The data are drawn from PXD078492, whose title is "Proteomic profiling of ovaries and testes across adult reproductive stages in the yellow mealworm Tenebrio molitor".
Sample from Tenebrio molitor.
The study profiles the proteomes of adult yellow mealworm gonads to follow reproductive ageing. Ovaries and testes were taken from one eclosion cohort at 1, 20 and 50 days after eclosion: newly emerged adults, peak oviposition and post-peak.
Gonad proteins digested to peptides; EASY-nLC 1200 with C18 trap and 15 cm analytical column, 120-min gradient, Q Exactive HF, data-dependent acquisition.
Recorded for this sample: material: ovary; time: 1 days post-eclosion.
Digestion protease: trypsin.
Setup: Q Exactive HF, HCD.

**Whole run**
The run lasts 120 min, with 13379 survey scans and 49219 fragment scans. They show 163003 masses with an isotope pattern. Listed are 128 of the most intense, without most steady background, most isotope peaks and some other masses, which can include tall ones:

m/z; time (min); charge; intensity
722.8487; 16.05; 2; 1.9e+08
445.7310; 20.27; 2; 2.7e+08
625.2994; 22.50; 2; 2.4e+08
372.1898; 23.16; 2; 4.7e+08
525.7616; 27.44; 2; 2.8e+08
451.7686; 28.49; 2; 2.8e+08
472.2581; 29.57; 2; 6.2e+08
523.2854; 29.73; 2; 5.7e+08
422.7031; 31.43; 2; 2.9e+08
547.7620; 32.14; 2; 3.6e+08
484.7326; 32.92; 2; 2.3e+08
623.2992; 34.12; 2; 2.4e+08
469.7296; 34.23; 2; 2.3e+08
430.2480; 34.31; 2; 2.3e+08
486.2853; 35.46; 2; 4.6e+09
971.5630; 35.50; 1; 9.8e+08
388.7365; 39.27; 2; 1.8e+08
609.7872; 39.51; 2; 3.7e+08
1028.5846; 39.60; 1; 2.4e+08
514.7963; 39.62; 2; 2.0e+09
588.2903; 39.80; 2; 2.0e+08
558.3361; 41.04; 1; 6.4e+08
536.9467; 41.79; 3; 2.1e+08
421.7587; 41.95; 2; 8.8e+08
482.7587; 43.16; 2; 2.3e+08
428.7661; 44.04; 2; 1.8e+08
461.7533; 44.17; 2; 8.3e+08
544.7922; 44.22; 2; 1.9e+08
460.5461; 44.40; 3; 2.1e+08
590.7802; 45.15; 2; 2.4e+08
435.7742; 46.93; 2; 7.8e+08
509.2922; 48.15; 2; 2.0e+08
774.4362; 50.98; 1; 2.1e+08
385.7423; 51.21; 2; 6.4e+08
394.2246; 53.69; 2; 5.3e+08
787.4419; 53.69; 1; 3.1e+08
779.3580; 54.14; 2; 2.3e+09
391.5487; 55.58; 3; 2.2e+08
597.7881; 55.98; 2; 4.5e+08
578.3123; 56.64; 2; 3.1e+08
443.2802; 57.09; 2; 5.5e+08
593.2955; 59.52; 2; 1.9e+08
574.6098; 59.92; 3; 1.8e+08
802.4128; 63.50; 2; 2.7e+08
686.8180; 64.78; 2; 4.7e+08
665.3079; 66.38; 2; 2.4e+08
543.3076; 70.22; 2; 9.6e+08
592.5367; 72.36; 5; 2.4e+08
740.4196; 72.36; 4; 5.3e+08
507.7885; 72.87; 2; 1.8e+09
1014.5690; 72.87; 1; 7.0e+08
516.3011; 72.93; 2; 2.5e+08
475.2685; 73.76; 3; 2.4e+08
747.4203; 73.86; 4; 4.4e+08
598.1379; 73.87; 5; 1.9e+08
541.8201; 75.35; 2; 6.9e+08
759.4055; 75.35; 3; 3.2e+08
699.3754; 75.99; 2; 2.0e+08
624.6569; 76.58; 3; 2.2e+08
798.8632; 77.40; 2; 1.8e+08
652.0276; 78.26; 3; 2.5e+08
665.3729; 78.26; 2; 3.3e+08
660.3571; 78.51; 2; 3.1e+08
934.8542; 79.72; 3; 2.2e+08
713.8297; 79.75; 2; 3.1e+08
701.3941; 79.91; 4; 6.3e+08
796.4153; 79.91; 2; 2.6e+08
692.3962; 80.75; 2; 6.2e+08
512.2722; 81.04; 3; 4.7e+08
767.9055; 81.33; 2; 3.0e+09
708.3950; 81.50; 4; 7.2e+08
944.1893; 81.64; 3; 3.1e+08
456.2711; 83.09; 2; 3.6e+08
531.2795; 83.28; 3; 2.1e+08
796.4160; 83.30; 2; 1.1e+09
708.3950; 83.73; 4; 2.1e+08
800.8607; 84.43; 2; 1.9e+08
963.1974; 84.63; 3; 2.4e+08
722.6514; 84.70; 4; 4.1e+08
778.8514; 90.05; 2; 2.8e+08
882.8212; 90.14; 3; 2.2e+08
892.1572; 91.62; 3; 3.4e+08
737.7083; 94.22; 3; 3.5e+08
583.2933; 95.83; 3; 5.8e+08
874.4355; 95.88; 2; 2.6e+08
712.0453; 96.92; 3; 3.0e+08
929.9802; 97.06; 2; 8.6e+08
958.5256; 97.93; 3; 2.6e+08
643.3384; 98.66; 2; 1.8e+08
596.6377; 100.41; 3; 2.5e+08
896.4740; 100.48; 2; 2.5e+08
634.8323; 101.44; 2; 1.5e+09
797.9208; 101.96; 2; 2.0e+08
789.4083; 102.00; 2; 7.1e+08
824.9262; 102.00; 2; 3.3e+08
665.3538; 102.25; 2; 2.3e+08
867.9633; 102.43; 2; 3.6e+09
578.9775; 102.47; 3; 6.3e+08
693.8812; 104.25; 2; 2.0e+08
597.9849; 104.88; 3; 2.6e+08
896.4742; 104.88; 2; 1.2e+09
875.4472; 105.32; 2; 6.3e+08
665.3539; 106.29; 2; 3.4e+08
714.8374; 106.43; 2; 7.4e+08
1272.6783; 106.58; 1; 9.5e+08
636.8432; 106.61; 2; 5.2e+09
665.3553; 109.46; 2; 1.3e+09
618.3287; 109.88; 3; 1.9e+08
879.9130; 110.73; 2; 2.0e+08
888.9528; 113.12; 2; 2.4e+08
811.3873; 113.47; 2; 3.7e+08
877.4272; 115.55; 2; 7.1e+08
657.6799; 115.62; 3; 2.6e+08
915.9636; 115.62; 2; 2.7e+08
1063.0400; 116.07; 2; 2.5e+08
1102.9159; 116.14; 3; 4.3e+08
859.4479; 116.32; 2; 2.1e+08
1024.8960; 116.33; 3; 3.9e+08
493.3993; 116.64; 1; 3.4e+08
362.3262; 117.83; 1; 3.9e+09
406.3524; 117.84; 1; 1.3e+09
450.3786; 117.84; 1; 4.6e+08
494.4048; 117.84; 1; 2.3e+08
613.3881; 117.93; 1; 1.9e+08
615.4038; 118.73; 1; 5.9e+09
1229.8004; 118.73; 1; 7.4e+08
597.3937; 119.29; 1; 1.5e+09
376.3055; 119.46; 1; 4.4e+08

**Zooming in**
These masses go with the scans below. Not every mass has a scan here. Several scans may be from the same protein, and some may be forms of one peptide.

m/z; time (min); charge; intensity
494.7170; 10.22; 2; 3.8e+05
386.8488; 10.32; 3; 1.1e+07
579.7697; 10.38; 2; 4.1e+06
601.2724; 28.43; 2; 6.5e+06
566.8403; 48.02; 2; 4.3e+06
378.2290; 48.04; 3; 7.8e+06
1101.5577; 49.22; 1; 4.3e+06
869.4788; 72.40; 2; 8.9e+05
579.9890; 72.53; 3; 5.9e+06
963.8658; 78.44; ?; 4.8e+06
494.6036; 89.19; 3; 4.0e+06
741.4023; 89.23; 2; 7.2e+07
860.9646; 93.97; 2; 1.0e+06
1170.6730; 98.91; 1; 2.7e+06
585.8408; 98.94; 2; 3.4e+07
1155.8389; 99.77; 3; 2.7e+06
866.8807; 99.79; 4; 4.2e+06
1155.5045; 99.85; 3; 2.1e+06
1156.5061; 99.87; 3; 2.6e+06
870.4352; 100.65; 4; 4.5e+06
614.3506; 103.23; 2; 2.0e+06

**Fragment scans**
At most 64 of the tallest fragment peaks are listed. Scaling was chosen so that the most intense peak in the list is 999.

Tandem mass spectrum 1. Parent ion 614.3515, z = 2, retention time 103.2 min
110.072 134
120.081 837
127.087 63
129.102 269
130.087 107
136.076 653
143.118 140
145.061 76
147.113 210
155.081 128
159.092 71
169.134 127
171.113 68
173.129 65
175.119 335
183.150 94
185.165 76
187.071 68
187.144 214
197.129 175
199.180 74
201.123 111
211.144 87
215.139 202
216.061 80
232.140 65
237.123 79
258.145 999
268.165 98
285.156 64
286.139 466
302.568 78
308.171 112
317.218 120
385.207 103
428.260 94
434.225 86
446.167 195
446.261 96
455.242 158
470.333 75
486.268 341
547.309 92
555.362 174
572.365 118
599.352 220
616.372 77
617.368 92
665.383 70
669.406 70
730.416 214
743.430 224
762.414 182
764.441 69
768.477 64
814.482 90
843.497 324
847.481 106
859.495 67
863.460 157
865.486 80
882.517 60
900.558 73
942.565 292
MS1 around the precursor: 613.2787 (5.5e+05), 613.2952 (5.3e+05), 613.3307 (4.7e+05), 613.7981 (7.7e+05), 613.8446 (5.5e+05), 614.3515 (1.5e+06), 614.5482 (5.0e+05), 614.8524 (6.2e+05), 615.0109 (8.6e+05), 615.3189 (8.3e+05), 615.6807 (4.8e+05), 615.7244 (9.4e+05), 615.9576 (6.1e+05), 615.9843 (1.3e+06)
Peptide call: [+57.0215]-DLVINGIEGLK - 45% or D[+57.0215]LVINGIEGLK - 25%
Positional isomers that this scan does not fully resolve.
From: Transferrin-like domain-containing protein (GEV33_008718, A0A8J6LC27), if the peptide is right
Fragment matches under the best match:
129.102 → y1-18
130.087 → y1-17
145.061 → a1
147.113 → y1
258.145 → a2
285.156 → int(ING)
286.139 → b2
317.218 → y3
385.207 → b3
446.261 → y4
616.372 → y6
730.416 → y7
843.497 → y8
942.565 → y9

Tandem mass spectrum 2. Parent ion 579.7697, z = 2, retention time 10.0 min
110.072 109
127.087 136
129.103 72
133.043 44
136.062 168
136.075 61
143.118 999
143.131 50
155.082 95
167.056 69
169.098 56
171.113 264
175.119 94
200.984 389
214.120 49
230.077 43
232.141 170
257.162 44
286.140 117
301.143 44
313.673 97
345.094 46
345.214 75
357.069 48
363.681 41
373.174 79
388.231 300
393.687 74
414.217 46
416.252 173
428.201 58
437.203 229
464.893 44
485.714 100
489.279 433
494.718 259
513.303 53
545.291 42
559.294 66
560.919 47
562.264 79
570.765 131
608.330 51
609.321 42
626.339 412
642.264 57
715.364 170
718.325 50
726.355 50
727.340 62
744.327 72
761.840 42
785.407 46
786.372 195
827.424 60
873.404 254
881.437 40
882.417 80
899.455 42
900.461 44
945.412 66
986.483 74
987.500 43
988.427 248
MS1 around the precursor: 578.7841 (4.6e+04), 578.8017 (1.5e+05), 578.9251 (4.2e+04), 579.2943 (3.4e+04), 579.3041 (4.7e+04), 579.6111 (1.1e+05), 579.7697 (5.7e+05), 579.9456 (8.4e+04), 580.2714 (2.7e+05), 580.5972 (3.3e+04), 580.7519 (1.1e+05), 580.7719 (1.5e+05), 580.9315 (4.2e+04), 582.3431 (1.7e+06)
Peptide call: GLDSC[+57.0215]HTGVGR - 99%
From: Transferrin-like domain-containing protein (GEV33_008718, A0A8J6LC27)
Fragment matches:
110.072 → immonium H
133.043 → immonium C(cam)
143.118 → a2
171.113 → b2
175.119 → y1
214.120 → int(GVG)
232.141 → y2
286.140 → b3
313.673 → y6(2+)
373.174 → b4
388.231 → y4
393.687 → y7(2+)
428.201 → y8-18(2+)
437.203 → y8(2+)
485.714 → y9-18(2+)
489.279 → y5
494.718 → y9(2+)
570.765 → precursor-18(2+)
608.330 → y6-18
626.339 → y6
786.372 → y7
873.404 → y8
988.427 → y9

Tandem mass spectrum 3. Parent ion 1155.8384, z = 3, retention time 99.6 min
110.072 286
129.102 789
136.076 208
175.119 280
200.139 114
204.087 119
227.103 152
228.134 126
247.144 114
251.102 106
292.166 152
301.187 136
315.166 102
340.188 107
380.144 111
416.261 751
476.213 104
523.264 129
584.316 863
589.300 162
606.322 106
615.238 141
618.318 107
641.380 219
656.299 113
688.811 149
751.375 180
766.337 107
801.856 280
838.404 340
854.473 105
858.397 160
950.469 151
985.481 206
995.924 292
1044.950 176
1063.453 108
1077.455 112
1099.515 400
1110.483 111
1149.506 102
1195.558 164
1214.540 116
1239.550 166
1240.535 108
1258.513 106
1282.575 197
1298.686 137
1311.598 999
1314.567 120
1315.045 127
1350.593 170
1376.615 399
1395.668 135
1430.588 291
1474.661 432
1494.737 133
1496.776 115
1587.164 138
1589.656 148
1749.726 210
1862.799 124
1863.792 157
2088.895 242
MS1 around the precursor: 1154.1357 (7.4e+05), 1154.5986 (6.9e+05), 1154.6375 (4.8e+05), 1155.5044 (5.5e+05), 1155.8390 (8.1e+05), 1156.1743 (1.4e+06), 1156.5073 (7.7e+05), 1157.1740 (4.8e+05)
Peptide call: KYSNLC[+57.0215]ALC[+57.0215]EHPEIC[+57.0215]DYPDNFSGYDGALR picked at isotope +1 - 99%
From: Transferrin-like domain-containing protein (GEV33_008718, A0A8J6LC27)
Fragment matches:
110.072 → immonium H
136.076 → immonium Y
175.119 → y1
200.139 → int(NL-28)
227.103 → int(PE)
228.134 → int(NL)
251.102 → int(YS)
292.166 → b2
315.166 → int(SNL)
340.188 → int(PEI)
416.261 → y4
476.213 → b4-17
589.300 → b5-17
606.322 → b5
656.299 → y12(2+)
688.811 → b11(2+)
751.375 → y7
801.856 → b13(2+)
838.404 → y8
858.397 → b14(2+)
950.469 → b8
985.481 → y9
995.924 → b16(2+)
1044.950 → y18(2+)
1077.455 → b17(2+)
1099.515 → y10
1149.506 → precursor-18(3+)
1214.540 → y11
1239.550 → b10
1240.535 → b20(2+)
1311.598 → y12
1314.567 → y22(2+)
1376.615 → b11
1474.661 → y13
1587.164 → y27(2+)
1749.726 → y15
1862.799 → y16
1863.792 → y16 iso1
2088.895 → y18

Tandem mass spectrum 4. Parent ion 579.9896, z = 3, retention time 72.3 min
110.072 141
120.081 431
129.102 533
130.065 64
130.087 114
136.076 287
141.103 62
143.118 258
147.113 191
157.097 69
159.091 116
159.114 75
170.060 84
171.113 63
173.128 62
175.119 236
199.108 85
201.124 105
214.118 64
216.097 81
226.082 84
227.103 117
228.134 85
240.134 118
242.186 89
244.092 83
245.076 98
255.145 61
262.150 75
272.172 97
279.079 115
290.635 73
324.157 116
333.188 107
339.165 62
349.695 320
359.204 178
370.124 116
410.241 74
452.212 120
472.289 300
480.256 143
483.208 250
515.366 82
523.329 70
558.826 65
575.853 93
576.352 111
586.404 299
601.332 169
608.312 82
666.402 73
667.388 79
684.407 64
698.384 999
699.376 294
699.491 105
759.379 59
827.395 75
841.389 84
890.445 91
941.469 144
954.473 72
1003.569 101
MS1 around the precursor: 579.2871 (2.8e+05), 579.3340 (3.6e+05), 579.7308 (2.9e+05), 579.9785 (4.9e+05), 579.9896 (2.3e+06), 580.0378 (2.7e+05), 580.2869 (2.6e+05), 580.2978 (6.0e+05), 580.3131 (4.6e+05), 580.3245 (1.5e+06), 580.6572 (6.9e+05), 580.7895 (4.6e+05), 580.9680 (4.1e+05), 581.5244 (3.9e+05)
Peptide call: QKGIIGSLNEPELSPR - 99%
From: Transferrin-like domain-containing protein (GEV33_008718, A0A8J6LC27)
Fragment matches:
120.081 → b2-18(2+)
175.119 → y1
228.134 → y4-17(2+)
240.134 → b2-17
255.145 → y2-17
272.172 → y2
349.695 → y6(2+)
359.204 → y3
410.241 → b4-17
472.289 → y4
523.329 → b5-17
601.332 → y5
684.407 → b7
698.384 → y6
941.469 → y8

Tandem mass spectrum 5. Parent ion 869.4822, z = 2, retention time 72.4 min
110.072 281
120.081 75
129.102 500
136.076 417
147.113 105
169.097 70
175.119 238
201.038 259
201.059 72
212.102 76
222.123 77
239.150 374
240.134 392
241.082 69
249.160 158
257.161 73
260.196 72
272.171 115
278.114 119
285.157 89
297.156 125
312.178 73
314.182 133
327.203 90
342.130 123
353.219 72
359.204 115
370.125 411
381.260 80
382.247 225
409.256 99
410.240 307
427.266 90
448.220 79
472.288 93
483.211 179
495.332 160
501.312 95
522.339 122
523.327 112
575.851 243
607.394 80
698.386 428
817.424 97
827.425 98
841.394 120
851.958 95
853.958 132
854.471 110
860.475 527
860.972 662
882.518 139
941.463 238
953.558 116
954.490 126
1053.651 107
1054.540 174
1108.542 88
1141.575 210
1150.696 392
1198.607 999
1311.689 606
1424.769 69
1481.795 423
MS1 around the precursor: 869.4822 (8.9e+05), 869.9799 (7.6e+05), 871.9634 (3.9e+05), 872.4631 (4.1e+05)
Same neutral mass as scan 4, in a different charge state and at about the same time. Shared peaks include that scan's y1, y2, y3, y4, y6 and y8.
Peptide call: QKGIIGSLNEPELSPR - 99%
From: Transferrin-like domain-containing protein (GEV33_008718, A0A8J6LC27)
Fragment matches:
175.119 → y1
239.150 → b2-18
240.134 → b2-17
257.161 → b2
272.171 → y2
297.156 → b3-17
314.182 → b3
359.204 → y3
409.256 → b4-18
410.240 → b4-17
427.266 → b4
472.288 → y4
522.339 → b5-18
523.327 → b5-17
698.386 → y6
827.425 → y7
860.475 → precursor-18(2+)
860.972 → precursor-17(2+)
941.463 → y8
1141.575 → y10
1198.607 → y11
1311.689 → y12
1424.769 → y13
1481.795 → y14

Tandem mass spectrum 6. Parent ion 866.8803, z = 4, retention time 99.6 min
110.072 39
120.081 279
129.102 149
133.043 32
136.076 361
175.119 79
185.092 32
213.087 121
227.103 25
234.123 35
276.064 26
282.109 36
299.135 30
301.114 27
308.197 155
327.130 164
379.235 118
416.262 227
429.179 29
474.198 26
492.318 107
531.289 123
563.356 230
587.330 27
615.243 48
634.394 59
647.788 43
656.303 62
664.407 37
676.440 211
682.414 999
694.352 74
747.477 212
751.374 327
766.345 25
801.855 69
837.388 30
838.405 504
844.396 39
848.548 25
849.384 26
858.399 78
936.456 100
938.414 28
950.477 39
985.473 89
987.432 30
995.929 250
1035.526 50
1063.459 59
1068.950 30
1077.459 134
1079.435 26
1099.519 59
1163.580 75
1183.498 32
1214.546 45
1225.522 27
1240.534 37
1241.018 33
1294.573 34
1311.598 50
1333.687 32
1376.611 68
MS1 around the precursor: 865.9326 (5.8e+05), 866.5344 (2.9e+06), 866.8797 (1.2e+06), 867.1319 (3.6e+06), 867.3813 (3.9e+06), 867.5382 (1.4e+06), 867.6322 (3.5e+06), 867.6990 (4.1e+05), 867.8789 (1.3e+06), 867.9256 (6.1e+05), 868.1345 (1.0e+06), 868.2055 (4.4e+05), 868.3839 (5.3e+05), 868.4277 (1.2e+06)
Peptide call: KYSNLC[+57.0215]ALC[+57.0215]EHPEIC[+57.0215]DYPDNFSGYDGALR - 99%
From: Transferrin-like domain-containing protein (GEV33_008718, A0A8J6LC27)
Fragment matches:
110.072 → immonium H
120.081 → immonium F
133.043 → immonium C(cam)
136.076 → immonium Y
175.119 → y1
185.092 → int(PD-28)
213.087 → int(PD)
227.103 → int(PE)
276.064 → int(C[+57.0215]D)
327.130 → int(PDN)
416.262 → y4
474.198 → int(PDNF)
531.289 → y5
615.243 → int(PEIC[+57.0215]D)
647.788 → y12-17(2+)
656.303 → y12(2+)
694.352 → y6
751.374 → y7
801.855 → b13(2+)
837.388 → b7
838.405 → y8
858.399 → b14(2+)
938.414 → b15(2+)
950.477 → b8
985.473 → y9
995.929 → b16(2+)
1068.950 → b17-17(2+)
1077.459 → b17(2+)
1099.519 → y10
1183.498 → b19(2+)
1214.546 → y11
1294.573 → y12-17
1311.598 → y12
1376.611 → b11

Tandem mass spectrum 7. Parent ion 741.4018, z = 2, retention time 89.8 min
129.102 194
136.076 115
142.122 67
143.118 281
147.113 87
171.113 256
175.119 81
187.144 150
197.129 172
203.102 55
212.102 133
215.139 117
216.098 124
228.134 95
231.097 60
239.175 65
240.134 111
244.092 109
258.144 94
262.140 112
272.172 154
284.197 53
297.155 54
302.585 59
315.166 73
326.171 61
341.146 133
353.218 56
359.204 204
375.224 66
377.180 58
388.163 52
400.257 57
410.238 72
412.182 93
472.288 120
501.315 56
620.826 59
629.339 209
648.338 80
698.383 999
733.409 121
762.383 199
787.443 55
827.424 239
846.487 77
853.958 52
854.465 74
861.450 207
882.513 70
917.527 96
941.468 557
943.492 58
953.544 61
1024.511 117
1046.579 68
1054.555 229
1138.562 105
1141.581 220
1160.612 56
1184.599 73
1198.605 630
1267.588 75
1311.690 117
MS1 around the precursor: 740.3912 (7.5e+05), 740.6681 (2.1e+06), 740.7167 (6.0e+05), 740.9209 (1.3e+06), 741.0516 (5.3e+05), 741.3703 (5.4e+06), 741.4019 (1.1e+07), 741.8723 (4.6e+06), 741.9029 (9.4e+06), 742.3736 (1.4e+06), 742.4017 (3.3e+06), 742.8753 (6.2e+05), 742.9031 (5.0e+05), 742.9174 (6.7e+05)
Against scan 4, this peptide measures about 256.16 Da lighter. Shared peaks include that scan's y1, y2, y3, y4, y6 and y8.
Peptide call: GIIGSLNEPELSPR - 99%
From: Transferrin-like domain-containing protein (GEV33_008718, A0A8J6LC27)
Fragment matches:
143.118 → a2
171.113 → b2
175.119 → y1
216.098 → int(NE-28)
228.134 → int(LN)
240.134 → int(IGS-18)
244.092 → int(NE)
258.144 → int(IGS)
272.172 → y2
284.197 → b3
297.155 → int(SLN-18)
315.166 → int(SLN)
341.146 → int(NEP)
359.204 → y3
410.238 → b5-18
472.288 → y4
698.383 → y6
827.424 → y7
941.468 → y8
1054.555 → y9
1141.581 → y10
1198.605 → y11
1311.690 → y12
Probable co-eluting peptide: LTENYVNC[+57.0215]LLDK (2+, m/z 741.37): y1 147.113, b2 215.139, y2 262.140, y3 375.224, y5 648.338, y6 762.383, y7 861.450, y8 1024.511, y9 1138.562

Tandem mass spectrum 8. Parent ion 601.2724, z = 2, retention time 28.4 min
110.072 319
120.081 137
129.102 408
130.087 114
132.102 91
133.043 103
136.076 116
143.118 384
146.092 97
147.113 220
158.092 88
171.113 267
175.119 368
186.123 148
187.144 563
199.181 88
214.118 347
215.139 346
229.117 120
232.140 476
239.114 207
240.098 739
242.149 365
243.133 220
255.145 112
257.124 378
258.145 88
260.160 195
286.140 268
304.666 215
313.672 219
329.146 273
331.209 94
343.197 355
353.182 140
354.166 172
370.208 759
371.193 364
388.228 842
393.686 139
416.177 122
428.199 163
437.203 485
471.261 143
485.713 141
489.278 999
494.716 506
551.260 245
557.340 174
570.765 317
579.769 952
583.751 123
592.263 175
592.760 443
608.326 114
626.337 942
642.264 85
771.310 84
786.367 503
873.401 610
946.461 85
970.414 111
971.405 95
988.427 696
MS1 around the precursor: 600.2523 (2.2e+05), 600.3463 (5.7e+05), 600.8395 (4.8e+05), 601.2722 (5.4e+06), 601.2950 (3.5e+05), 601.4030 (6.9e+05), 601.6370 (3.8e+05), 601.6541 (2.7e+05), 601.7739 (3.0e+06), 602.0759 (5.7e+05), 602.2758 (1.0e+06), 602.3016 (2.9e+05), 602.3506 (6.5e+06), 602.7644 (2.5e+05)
Compared with scan 2, the neutral mass is about 43.01 Da heavier. Shared peaks include scan 2's y6, y6(2+), y7, y7(2+), y8, y8(2+), y9 and y9(2+). Moved by the same mass: that scan's b2 to 214.118, b3 to 329.146, b4 to 416.177.
Peptide call: [+43.0058]-GLDSC[+57.0215]HTGVGR - 90%
From: Transferrin-like domain-containing protein (GEV33_008718, A0A8J6LC27)
Fragment matches:
110.072 → immonium H
133.043 → immonium C(cam)
158.092 → y1-17
175.119 → y1
186.123 → a2
214.118 → b2
229.117 → int(LD)
232.140 → y2
239.114 → int(HT)
258.145 → int(TGV)
304.666 → y6-18(2+)
313.672 → y6(2+)
329.146 → b3
331.209 → y3
388.228 → y4
393.686 → y7(2+)
416.177 → b4
428.199 → y8-18(2+)
437.203 → y8(2+)
489.278 → y5
494.716 → y9(2+)
551.260 → y10(2+)
592.263 → precursor-18(2+)
592.760 → precursor-17(2+)
608.326 → y6-18
626.337 → y6
786.367 → y7
873.401 → y8
971.405 → y9-17
988.427 → y9

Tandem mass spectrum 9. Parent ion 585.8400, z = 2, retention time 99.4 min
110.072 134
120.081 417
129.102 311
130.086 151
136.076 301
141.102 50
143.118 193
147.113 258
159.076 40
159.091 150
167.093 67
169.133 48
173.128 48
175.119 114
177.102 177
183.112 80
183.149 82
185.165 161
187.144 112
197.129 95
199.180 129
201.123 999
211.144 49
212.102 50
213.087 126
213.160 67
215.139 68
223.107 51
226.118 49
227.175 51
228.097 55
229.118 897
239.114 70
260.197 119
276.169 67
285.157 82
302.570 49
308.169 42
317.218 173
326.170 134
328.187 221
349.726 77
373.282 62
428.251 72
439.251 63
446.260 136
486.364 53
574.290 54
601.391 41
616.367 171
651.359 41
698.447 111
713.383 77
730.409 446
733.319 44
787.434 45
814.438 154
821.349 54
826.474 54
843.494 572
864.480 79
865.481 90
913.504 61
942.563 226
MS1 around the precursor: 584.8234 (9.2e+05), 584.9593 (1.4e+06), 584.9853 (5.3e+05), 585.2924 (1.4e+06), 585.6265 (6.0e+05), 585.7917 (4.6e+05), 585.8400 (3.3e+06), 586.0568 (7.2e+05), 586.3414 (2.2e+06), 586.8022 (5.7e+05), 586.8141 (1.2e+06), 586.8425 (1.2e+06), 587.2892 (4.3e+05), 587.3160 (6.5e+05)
Peptide call: DLVINGIEGLK - 99%
From: Transferrin-like domain-containing protein (GEV33_008718, A0A8J6LC27)
Fragment matches:
129.102 → y1-18
130.086 → y1-17
147.113 → y1
185.165 → int(LV-28)
201.123 → a2
213.160 → int(LV)
229.118 → b2
260.197 → y2
285.157 → int(ING)
317.218 → y3
328.187 → b3
428.251 → y4-18
446.260 → y4
616.367 → y6
713.383 → y7-17
730.409 → y7
826.474 → y8-17
843.494 → y8
942.563 → y9

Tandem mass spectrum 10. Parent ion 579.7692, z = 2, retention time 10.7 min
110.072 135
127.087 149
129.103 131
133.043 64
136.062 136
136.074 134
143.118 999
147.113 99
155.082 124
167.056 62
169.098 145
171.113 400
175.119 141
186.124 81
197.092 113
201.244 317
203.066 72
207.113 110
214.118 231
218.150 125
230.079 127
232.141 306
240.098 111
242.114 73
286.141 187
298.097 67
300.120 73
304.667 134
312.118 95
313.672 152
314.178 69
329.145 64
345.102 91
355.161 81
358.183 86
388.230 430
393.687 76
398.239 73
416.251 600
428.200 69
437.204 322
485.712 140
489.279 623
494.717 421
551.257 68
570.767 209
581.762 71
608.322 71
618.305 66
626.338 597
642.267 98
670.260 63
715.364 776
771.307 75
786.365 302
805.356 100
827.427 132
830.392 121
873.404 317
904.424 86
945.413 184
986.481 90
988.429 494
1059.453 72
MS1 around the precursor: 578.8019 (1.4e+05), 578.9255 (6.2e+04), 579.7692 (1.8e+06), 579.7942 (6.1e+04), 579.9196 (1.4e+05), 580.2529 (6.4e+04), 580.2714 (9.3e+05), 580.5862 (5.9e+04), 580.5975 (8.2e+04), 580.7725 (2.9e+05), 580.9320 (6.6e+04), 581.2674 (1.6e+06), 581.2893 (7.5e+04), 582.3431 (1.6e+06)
Same precursor as scan 2. Recurring here: that scan's y6, y6(2+), y7, y7(2+), y8, y8(2+), y9 and y9(2+).
Peptide call: GLDSC[+57.0215]HTGVGR - 99%
From: Transferrin-like domain-containing protein (GEV33_008718, A0A8J6LC27)
Fragment matches:
110.072 → immonium H
133.043 → immonium C(cam)
143.118 → a2
171.113 → b2
175.119 → y1
203.066 → int(DS)
214.118 → int(GVG)
232.141 → y2
286.141 → b3
298.097 → int(C[+57.0215]H)
304.667 → y6-18(2+)
313.672 → y6(2+)
314.178 → y3-17
355.161 → b4-18
388.230 → y4
393.687 → y7(2+)
428.200 → y8-18(2+)
437.204 → y8(2+)
485.712 → y9-18(2+)
489.279 → y5
494.717 → y9(2+)
551.257 → y10(2+)
570.767 → precursor-18(2+)
608.322 → y6-18
626.338 → y6
642.267 → a6
670.260 → b6
771.307 → b7
786.365 → y7
873.404 → y8
988.429 → y9

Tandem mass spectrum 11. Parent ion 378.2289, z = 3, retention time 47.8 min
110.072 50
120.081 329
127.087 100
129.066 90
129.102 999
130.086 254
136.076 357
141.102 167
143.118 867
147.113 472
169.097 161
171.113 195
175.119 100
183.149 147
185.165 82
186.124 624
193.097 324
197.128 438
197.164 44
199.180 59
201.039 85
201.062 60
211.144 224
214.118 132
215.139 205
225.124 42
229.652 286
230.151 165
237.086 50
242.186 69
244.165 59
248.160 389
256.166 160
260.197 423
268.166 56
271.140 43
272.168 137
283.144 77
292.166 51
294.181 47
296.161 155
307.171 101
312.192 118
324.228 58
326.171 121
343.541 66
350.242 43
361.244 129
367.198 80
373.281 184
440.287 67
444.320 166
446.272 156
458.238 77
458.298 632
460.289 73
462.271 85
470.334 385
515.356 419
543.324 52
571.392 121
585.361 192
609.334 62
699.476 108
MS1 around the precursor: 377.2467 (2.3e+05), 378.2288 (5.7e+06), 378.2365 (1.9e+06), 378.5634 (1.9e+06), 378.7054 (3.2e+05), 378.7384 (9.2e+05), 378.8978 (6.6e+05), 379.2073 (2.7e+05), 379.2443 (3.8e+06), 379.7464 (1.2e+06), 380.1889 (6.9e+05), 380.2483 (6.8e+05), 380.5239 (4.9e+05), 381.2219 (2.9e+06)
Peptide call: NVGYKIPLTK - 99%
From: Transferrin-like domain-containing protein (GEV33_008718, A0A8J6LC27)
Fragment matches:
129.102 → y1-18
130.086 → y1-17
136.076 → immonium Y
147.113 → y1
186.124 → a2
214.118 → b2
229.652 → y4(2+)
230.151 → y2-18
248.160 → y2
271.140 → b3
294.181 → int(PLT-18)
312.192 → int(PLT)
324.228 → int(IPL)
350.242 → y6(2+)
361.244 → y3
440.287 → y4-18
458.298 → y4
460.289 → y8(2+)
462.271 → int(GYKI)
699.476 → y6

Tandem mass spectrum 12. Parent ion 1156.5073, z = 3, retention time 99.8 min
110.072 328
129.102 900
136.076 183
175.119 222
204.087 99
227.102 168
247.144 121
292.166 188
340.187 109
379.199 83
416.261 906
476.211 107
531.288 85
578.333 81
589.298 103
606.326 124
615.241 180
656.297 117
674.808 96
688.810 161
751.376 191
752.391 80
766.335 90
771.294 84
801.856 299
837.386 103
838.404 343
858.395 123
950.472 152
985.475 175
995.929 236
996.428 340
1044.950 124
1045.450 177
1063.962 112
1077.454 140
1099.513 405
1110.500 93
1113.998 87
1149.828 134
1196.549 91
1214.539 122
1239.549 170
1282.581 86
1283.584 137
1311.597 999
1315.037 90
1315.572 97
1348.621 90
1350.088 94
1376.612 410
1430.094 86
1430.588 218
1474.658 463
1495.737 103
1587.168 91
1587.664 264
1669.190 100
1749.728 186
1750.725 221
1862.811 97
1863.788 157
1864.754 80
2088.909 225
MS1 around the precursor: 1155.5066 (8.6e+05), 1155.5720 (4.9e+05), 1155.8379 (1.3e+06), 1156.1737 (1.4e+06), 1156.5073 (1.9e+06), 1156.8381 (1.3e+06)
Peptide call: KYSNLC[+57.0215]ALC[+57.0215]EHPEIC[+57.0215]DYPDNFSGYDGALR picked at isotope +3 - 99%
From: Transferrin-like domain-containing protein (GEV33_008718, A0A8J6LC27)
Fragment matches:
110.072 → immonium H
136.076 → immonium Y
175.119 → y1
227.102 → int(PE)
292.166 → b2
340.187 → int(PEI)
379.199 → b3
416.261 → y4
476.211 → b4-17
531.288 → y5
578.333 → a5
589.298 → b5-17
606.326 → b5
615.241 → int(PEIC[+57.0215]D)
656.297 → y12(2+)
688.810 → b11(2+)
751.376 → y7
801.856 → b13(2+)
837.386 → b7
838.404 → y8
858.395 → b14(2+)
950.472 → b8
985.475 → y9
995.929 → b16(2+)
996.428 → y17(2+)
1044.950 → y18(2+)
1045.450 → y18(2+) iso1
1077.454 → b17(2+)
1099.513 → y10
1110.500 → b9
1149.828 → precursor-17(3+)
1196.549 → y11-18
1214.539 → y11
1239.549 → b10
1311.597 → y12
1348.621 → a11
1350.088 → y23(2+)
1376.612 → b11
1430.094 → y24(2+)
1430.588 → y24(2+) iso1
1474.658 → y13
1587.168 → y27(2+)
1587.664 → y27(2+) iso1
1749.728 → y15
1750.725 → y15 iso1
1862.811 → y16
2088.909 → y18

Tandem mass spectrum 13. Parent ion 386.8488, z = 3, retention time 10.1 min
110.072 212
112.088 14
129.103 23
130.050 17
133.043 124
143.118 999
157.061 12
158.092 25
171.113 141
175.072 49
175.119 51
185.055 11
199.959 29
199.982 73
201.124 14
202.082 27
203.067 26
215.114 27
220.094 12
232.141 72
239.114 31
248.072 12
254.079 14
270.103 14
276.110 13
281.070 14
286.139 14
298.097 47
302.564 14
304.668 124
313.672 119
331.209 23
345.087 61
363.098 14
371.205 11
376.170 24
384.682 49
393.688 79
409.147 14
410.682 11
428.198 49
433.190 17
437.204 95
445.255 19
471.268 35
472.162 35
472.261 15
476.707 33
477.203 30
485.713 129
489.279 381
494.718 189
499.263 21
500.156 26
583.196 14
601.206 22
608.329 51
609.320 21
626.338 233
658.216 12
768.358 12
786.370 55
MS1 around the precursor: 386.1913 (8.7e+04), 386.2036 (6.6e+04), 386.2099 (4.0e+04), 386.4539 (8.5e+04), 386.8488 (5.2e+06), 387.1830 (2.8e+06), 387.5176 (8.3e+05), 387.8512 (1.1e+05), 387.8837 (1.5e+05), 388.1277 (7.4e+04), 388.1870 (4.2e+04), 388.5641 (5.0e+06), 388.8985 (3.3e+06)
Same neutral mass as scan 2, at another charge and at about the same time. The peaks in common include that scan's y2, y5, y6, y6(2+), y7, y7(2+), y8(2+) and y9(2+).
Peptide call: GLDSC[+57.0215]HTGVGR - 99%
From: Transferrin-like domain-containing protein (GEV33_008718, A0A8J6LC27)
Fragment matches:
110.072 → immonium H
112.088 → immonium R-17
133.043 → immonium C(cam)
143.118 → a2
158.092 → y1-17
171.113 → b2
175.072 → int(DS-28)
175.119 → y1
185.055 → int(DS-18)
203.067 → int(DS)
215.114 → y2-17
232.141 → y2
239.114 → int(HT)
248.072 → int(SC[+57.0215])
270.103 → int(C[+57.0215]H-28)
286.139 → b3
298.097 → int(C[+57.0215]H)
304.668 → y6-18(2+)
313.672 → y6(2+)
331.209 → y3
345.087 → int(DSC[+57.0215]-18)
363.098 → int(DSC[+57.0215])
371.205 → y4-17
384.682 → y7-18(2+)
393.688 → y7(2+)
428.198 → y8-18(2+)
437.204 → y8(2+)
471.268 → y5-18
485.713 → y9-18(2+)
489.279 → y5
494.718 → y9(2+)
500.156 → int(DSC[+57.0215]H)
608.329 → y6-18
626.338 → y6
768.358 → y7-18
786.370 → y7

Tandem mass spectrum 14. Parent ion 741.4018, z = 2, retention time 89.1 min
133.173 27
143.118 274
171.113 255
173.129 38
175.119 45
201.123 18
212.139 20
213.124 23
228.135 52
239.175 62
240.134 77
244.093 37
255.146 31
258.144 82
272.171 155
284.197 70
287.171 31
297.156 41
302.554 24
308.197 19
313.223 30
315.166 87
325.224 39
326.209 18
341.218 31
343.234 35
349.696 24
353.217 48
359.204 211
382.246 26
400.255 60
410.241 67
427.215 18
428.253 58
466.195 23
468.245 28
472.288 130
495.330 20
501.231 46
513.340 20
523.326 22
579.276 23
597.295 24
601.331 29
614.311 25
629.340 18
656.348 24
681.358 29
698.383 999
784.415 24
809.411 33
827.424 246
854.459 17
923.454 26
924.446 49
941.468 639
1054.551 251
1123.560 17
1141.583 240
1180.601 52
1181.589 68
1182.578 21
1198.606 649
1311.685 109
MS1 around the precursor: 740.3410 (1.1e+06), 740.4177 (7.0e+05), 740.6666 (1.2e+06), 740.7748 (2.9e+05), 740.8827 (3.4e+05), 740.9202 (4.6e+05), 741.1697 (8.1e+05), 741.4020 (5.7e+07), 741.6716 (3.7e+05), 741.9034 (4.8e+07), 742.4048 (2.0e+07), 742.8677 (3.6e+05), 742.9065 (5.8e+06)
Same precursor as scan 7. Recurring here: scan 7's y4, y6, y7, y8, y9, y10, y11 and y12.
Peptide call: GIIGSLNEPELSPR - 99%
From: Transferrin-like domain-containing protein (GEV33_008718, A0A8J6LC27)
Fragment matches:
143.118 → a2
171.113 → b2
173.129 → int(SL-28)
175.119 → y1
201.123 → int(SL)
228.135 → int(LN)
240.134 → int(IGS-18)
244.093 → int(NE)
255.146 → y2-17
258.144 → int(IGS)
272.171 → y2
284.197 → b3
297.156 → int(SLN-18)
313.223 → a4
315.166 → int(SLN)
341.218 → b4
359.204 → y3
400.255 → a5
410.241 → b5-18
428.253 → b5
472.288 → y4
523.326 → b6-18
601.331 → y5
656.348 → y12(2+)
681.358 → y6-17
698.383 → y6
784.415 → b8
809.411 → y7-18
827.424 → y7
923.454 → y8-18
924.446 → y8-17
941.468 → y8
1054.551 → y9
1141.583 → y10
1180.601 → y11-18
1181.589 → y11-17
1198.606 → y11
1311.685 → y12

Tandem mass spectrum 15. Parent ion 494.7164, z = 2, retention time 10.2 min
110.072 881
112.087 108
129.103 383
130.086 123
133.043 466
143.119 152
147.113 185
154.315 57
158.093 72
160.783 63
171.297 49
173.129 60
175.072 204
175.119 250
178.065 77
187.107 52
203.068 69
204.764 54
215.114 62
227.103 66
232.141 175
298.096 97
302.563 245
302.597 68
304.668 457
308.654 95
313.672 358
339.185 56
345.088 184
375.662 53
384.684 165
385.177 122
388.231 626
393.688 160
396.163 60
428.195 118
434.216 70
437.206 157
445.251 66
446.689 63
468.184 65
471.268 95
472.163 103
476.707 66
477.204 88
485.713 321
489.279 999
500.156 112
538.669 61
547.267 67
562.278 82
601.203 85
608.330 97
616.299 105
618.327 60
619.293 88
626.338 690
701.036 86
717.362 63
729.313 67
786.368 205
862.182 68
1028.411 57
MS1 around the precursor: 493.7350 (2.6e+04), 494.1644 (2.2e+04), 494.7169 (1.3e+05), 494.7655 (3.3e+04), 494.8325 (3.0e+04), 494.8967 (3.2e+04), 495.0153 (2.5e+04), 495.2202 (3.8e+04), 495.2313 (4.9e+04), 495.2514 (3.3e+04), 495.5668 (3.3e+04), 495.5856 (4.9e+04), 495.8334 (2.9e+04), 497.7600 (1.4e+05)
Against scan 10, this peptide measures about 170.11 Da lighter. Recurring here: scan 10's y2, y4, y5, y6, y6(2+), y7, y7(2+) and y8(2+). Moved by the same mass: that scan's b6 to 500.156 (b4 here), b7 to 601.203 (b5 here).
Peptide call: DSC[+57.0215]HTGVGR - 99%
From: Transferrin-like domain-containing protein (GEV33_008718, A0A8J6LC27)
Fragment matches:
110.072 → immonium H
112.087 → immonium R-17
133.043 → immonium C(cam)
158.093 → y1-17
175.072 → a2
175.119 → y1
203.068 → b2
215.114 → y2-17
232.141 → y2
298.096 → int(C[+57.0215]H)
304.668 → y6-18(2+)
313.672 → y6(2+)
345.088 → b3-18
384.684 → y7-18(2+)
385.177 → y7-17(2+)
388.231 → y4
393.688 → y7(2+)
428.195 → y8-18(2+)
437.206 → y8(2+)
471.268 → y5-18
472.163 → a4
485.713 → precursor-18(2+)
489.279 → y5
500.156 → b4
601.203 → b5
608.330 → y6-18
626.338 → y6
786.368 → y7

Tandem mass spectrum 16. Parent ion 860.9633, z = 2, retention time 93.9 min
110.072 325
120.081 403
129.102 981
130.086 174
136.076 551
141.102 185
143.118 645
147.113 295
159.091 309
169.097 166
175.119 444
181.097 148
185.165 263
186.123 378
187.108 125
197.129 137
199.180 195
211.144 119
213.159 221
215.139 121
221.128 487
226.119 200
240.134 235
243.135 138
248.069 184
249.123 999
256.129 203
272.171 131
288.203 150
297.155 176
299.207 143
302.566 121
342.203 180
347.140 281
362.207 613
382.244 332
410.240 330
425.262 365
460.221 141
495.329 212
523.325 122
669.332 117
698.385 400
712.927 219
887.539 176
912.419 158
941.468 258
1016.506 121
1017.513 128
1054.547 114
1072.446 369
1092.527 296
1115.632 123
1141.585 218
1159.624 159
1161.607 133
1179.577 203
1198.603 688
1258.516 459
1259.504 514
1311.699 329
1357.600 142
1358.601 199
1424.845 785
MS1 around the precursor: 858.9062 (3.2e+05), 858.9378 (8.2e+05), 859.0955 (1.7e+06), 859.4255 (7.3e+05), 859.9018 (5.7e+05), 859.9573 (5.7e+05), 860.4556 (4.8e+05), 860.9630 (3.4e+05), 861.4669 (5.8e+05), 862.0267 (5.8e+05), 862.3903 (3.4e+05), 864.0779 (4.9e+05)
Compared with scan 4, the neutral mass is about 17.03 Da lighter. Recurring here: scan 4's y1, y2, y6 and y8.
Peptide call: [-17.0265]-QKGIIGSLNEPELSPR - 99%
From: Transferrin-like domain-containing protein (GEV33_008718, A0A8J6LC27)
Fragment matches:
175.119 → y1
240.134 → b2
272.171 → y2
297.155 → b3
382.244 → a4
410.240 → b4
495.329 → a5
523.325 → b5
698.385 → y6
941.468 → y8
1054.547 → y9
1141.585 → y10
1198.603 → y11
1311.699 → y12

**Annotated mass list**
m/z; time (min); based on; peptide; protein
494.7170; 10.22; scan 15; DSC[+57.0215]HTGVGR; Transferrin-like domain-containing protein (A0A8J6LC27)
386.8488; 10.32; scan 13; GLDSC[+57.0215]HTGVGR; Transferrin-like domain-containing protein (A0A8J6LC27)
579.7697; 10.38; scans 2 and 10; GLDSC[+57.0215]HTGVGR; Transferrin-like domain-containing protein (A0A8J6LC27)
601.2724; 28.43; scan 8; [+43.0058]-GLDSC[+57.0215]HTGVGR; Transferrin-like domain-containing protein (A0A8J6LC27)
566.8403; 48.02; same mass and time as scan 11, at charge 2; NVGYKIPLTK; Transferrin-like domain-containing protein (A0A8J6LC27)
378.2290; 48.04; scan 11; NVGYKIPLTK; Transferrin-like domain-containing protein (A0A8J6LC27)
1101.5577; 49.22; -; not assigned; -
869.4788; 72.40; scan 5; QKGIIGSLNEPELSPR; Transferrin-like domain-containing protein (A0A8J6LC27)
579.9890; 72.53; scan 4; QKGIIGSLNEPELSPR; Transferrin-like domain-containing protein (A0A8J6LC27)
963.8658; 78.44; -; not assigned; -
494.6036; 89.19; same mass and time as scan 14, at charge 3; GIIGSLNEPELSPR; Transferrin-like domain-containing protein (A0A8J6LC27)
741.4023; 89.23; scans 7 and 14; GIIGSLNEPELSPR; Transferrin-like domain-containing protein (A0A8J6LC27)
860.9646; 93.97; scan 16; [-17.0265]-QKGIIGSLNEPELSPR; Transferrin-like domain-containing protein (A0A8J6LC27)
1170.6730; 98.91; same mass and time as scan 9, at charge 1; DLVINGIEGLK; Transferrin-like domain-containing protein (A0A8J6LC27)
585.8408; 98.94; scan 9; DLVINGIEGLK; Transferrin-like domain-containing protein (A0A8J6LC27)
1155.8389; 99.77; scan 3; KYSNLC[+57.0215]ALC[+57.0215]EHPEIC[+57.0215]DYPDNFSGYDGALR picked at isotope +1; Transferrin-like domain-containing protein (A0A8J6LC27)
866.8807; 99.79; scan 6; KYSNLC[+57.0215]ALC[+57.0215]EHPEIC[+57.0215]DYPDNFSGYDGALR; Transferrin-like domain-containing protein (A0A8J6LC27)
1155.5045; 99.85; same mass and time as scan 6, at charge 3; KYSNLC[+57.0215]ALC[+57.0215]EHPEIC[+57.0215]DYPDNFSGYDGALR; Transferrin-like domain-containing protein (A0A8J6LC27)
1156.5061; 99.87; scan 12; KYSNLC[+57.0215]ALC[+57.0215]EHPEIC[+57.0215]DYPDNFSGYDGALR picked at isotope +3; Transferrin-like domain-containing protein (A0A8J6LC27)
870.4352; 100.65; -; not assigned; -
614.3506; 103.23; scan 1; [+57.0215]-DLVINGIEGLK (only a guess); Transferrin-like domain-containing protein (A0A8J6LC27), if the peptide is right

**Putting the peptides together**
- Scans 2, 3, 4, 5, 6, 7, 8, 9, 10, 11, 12, 13, 14, 15 and 16: 7 peptides of Transferrin-like domain-containing protein (GEV33_008718, A0A8J6LC27). These scans cover residues 415-446, 449-464 and 497-525 of its 1012 residues. Scan 1 may belong here too.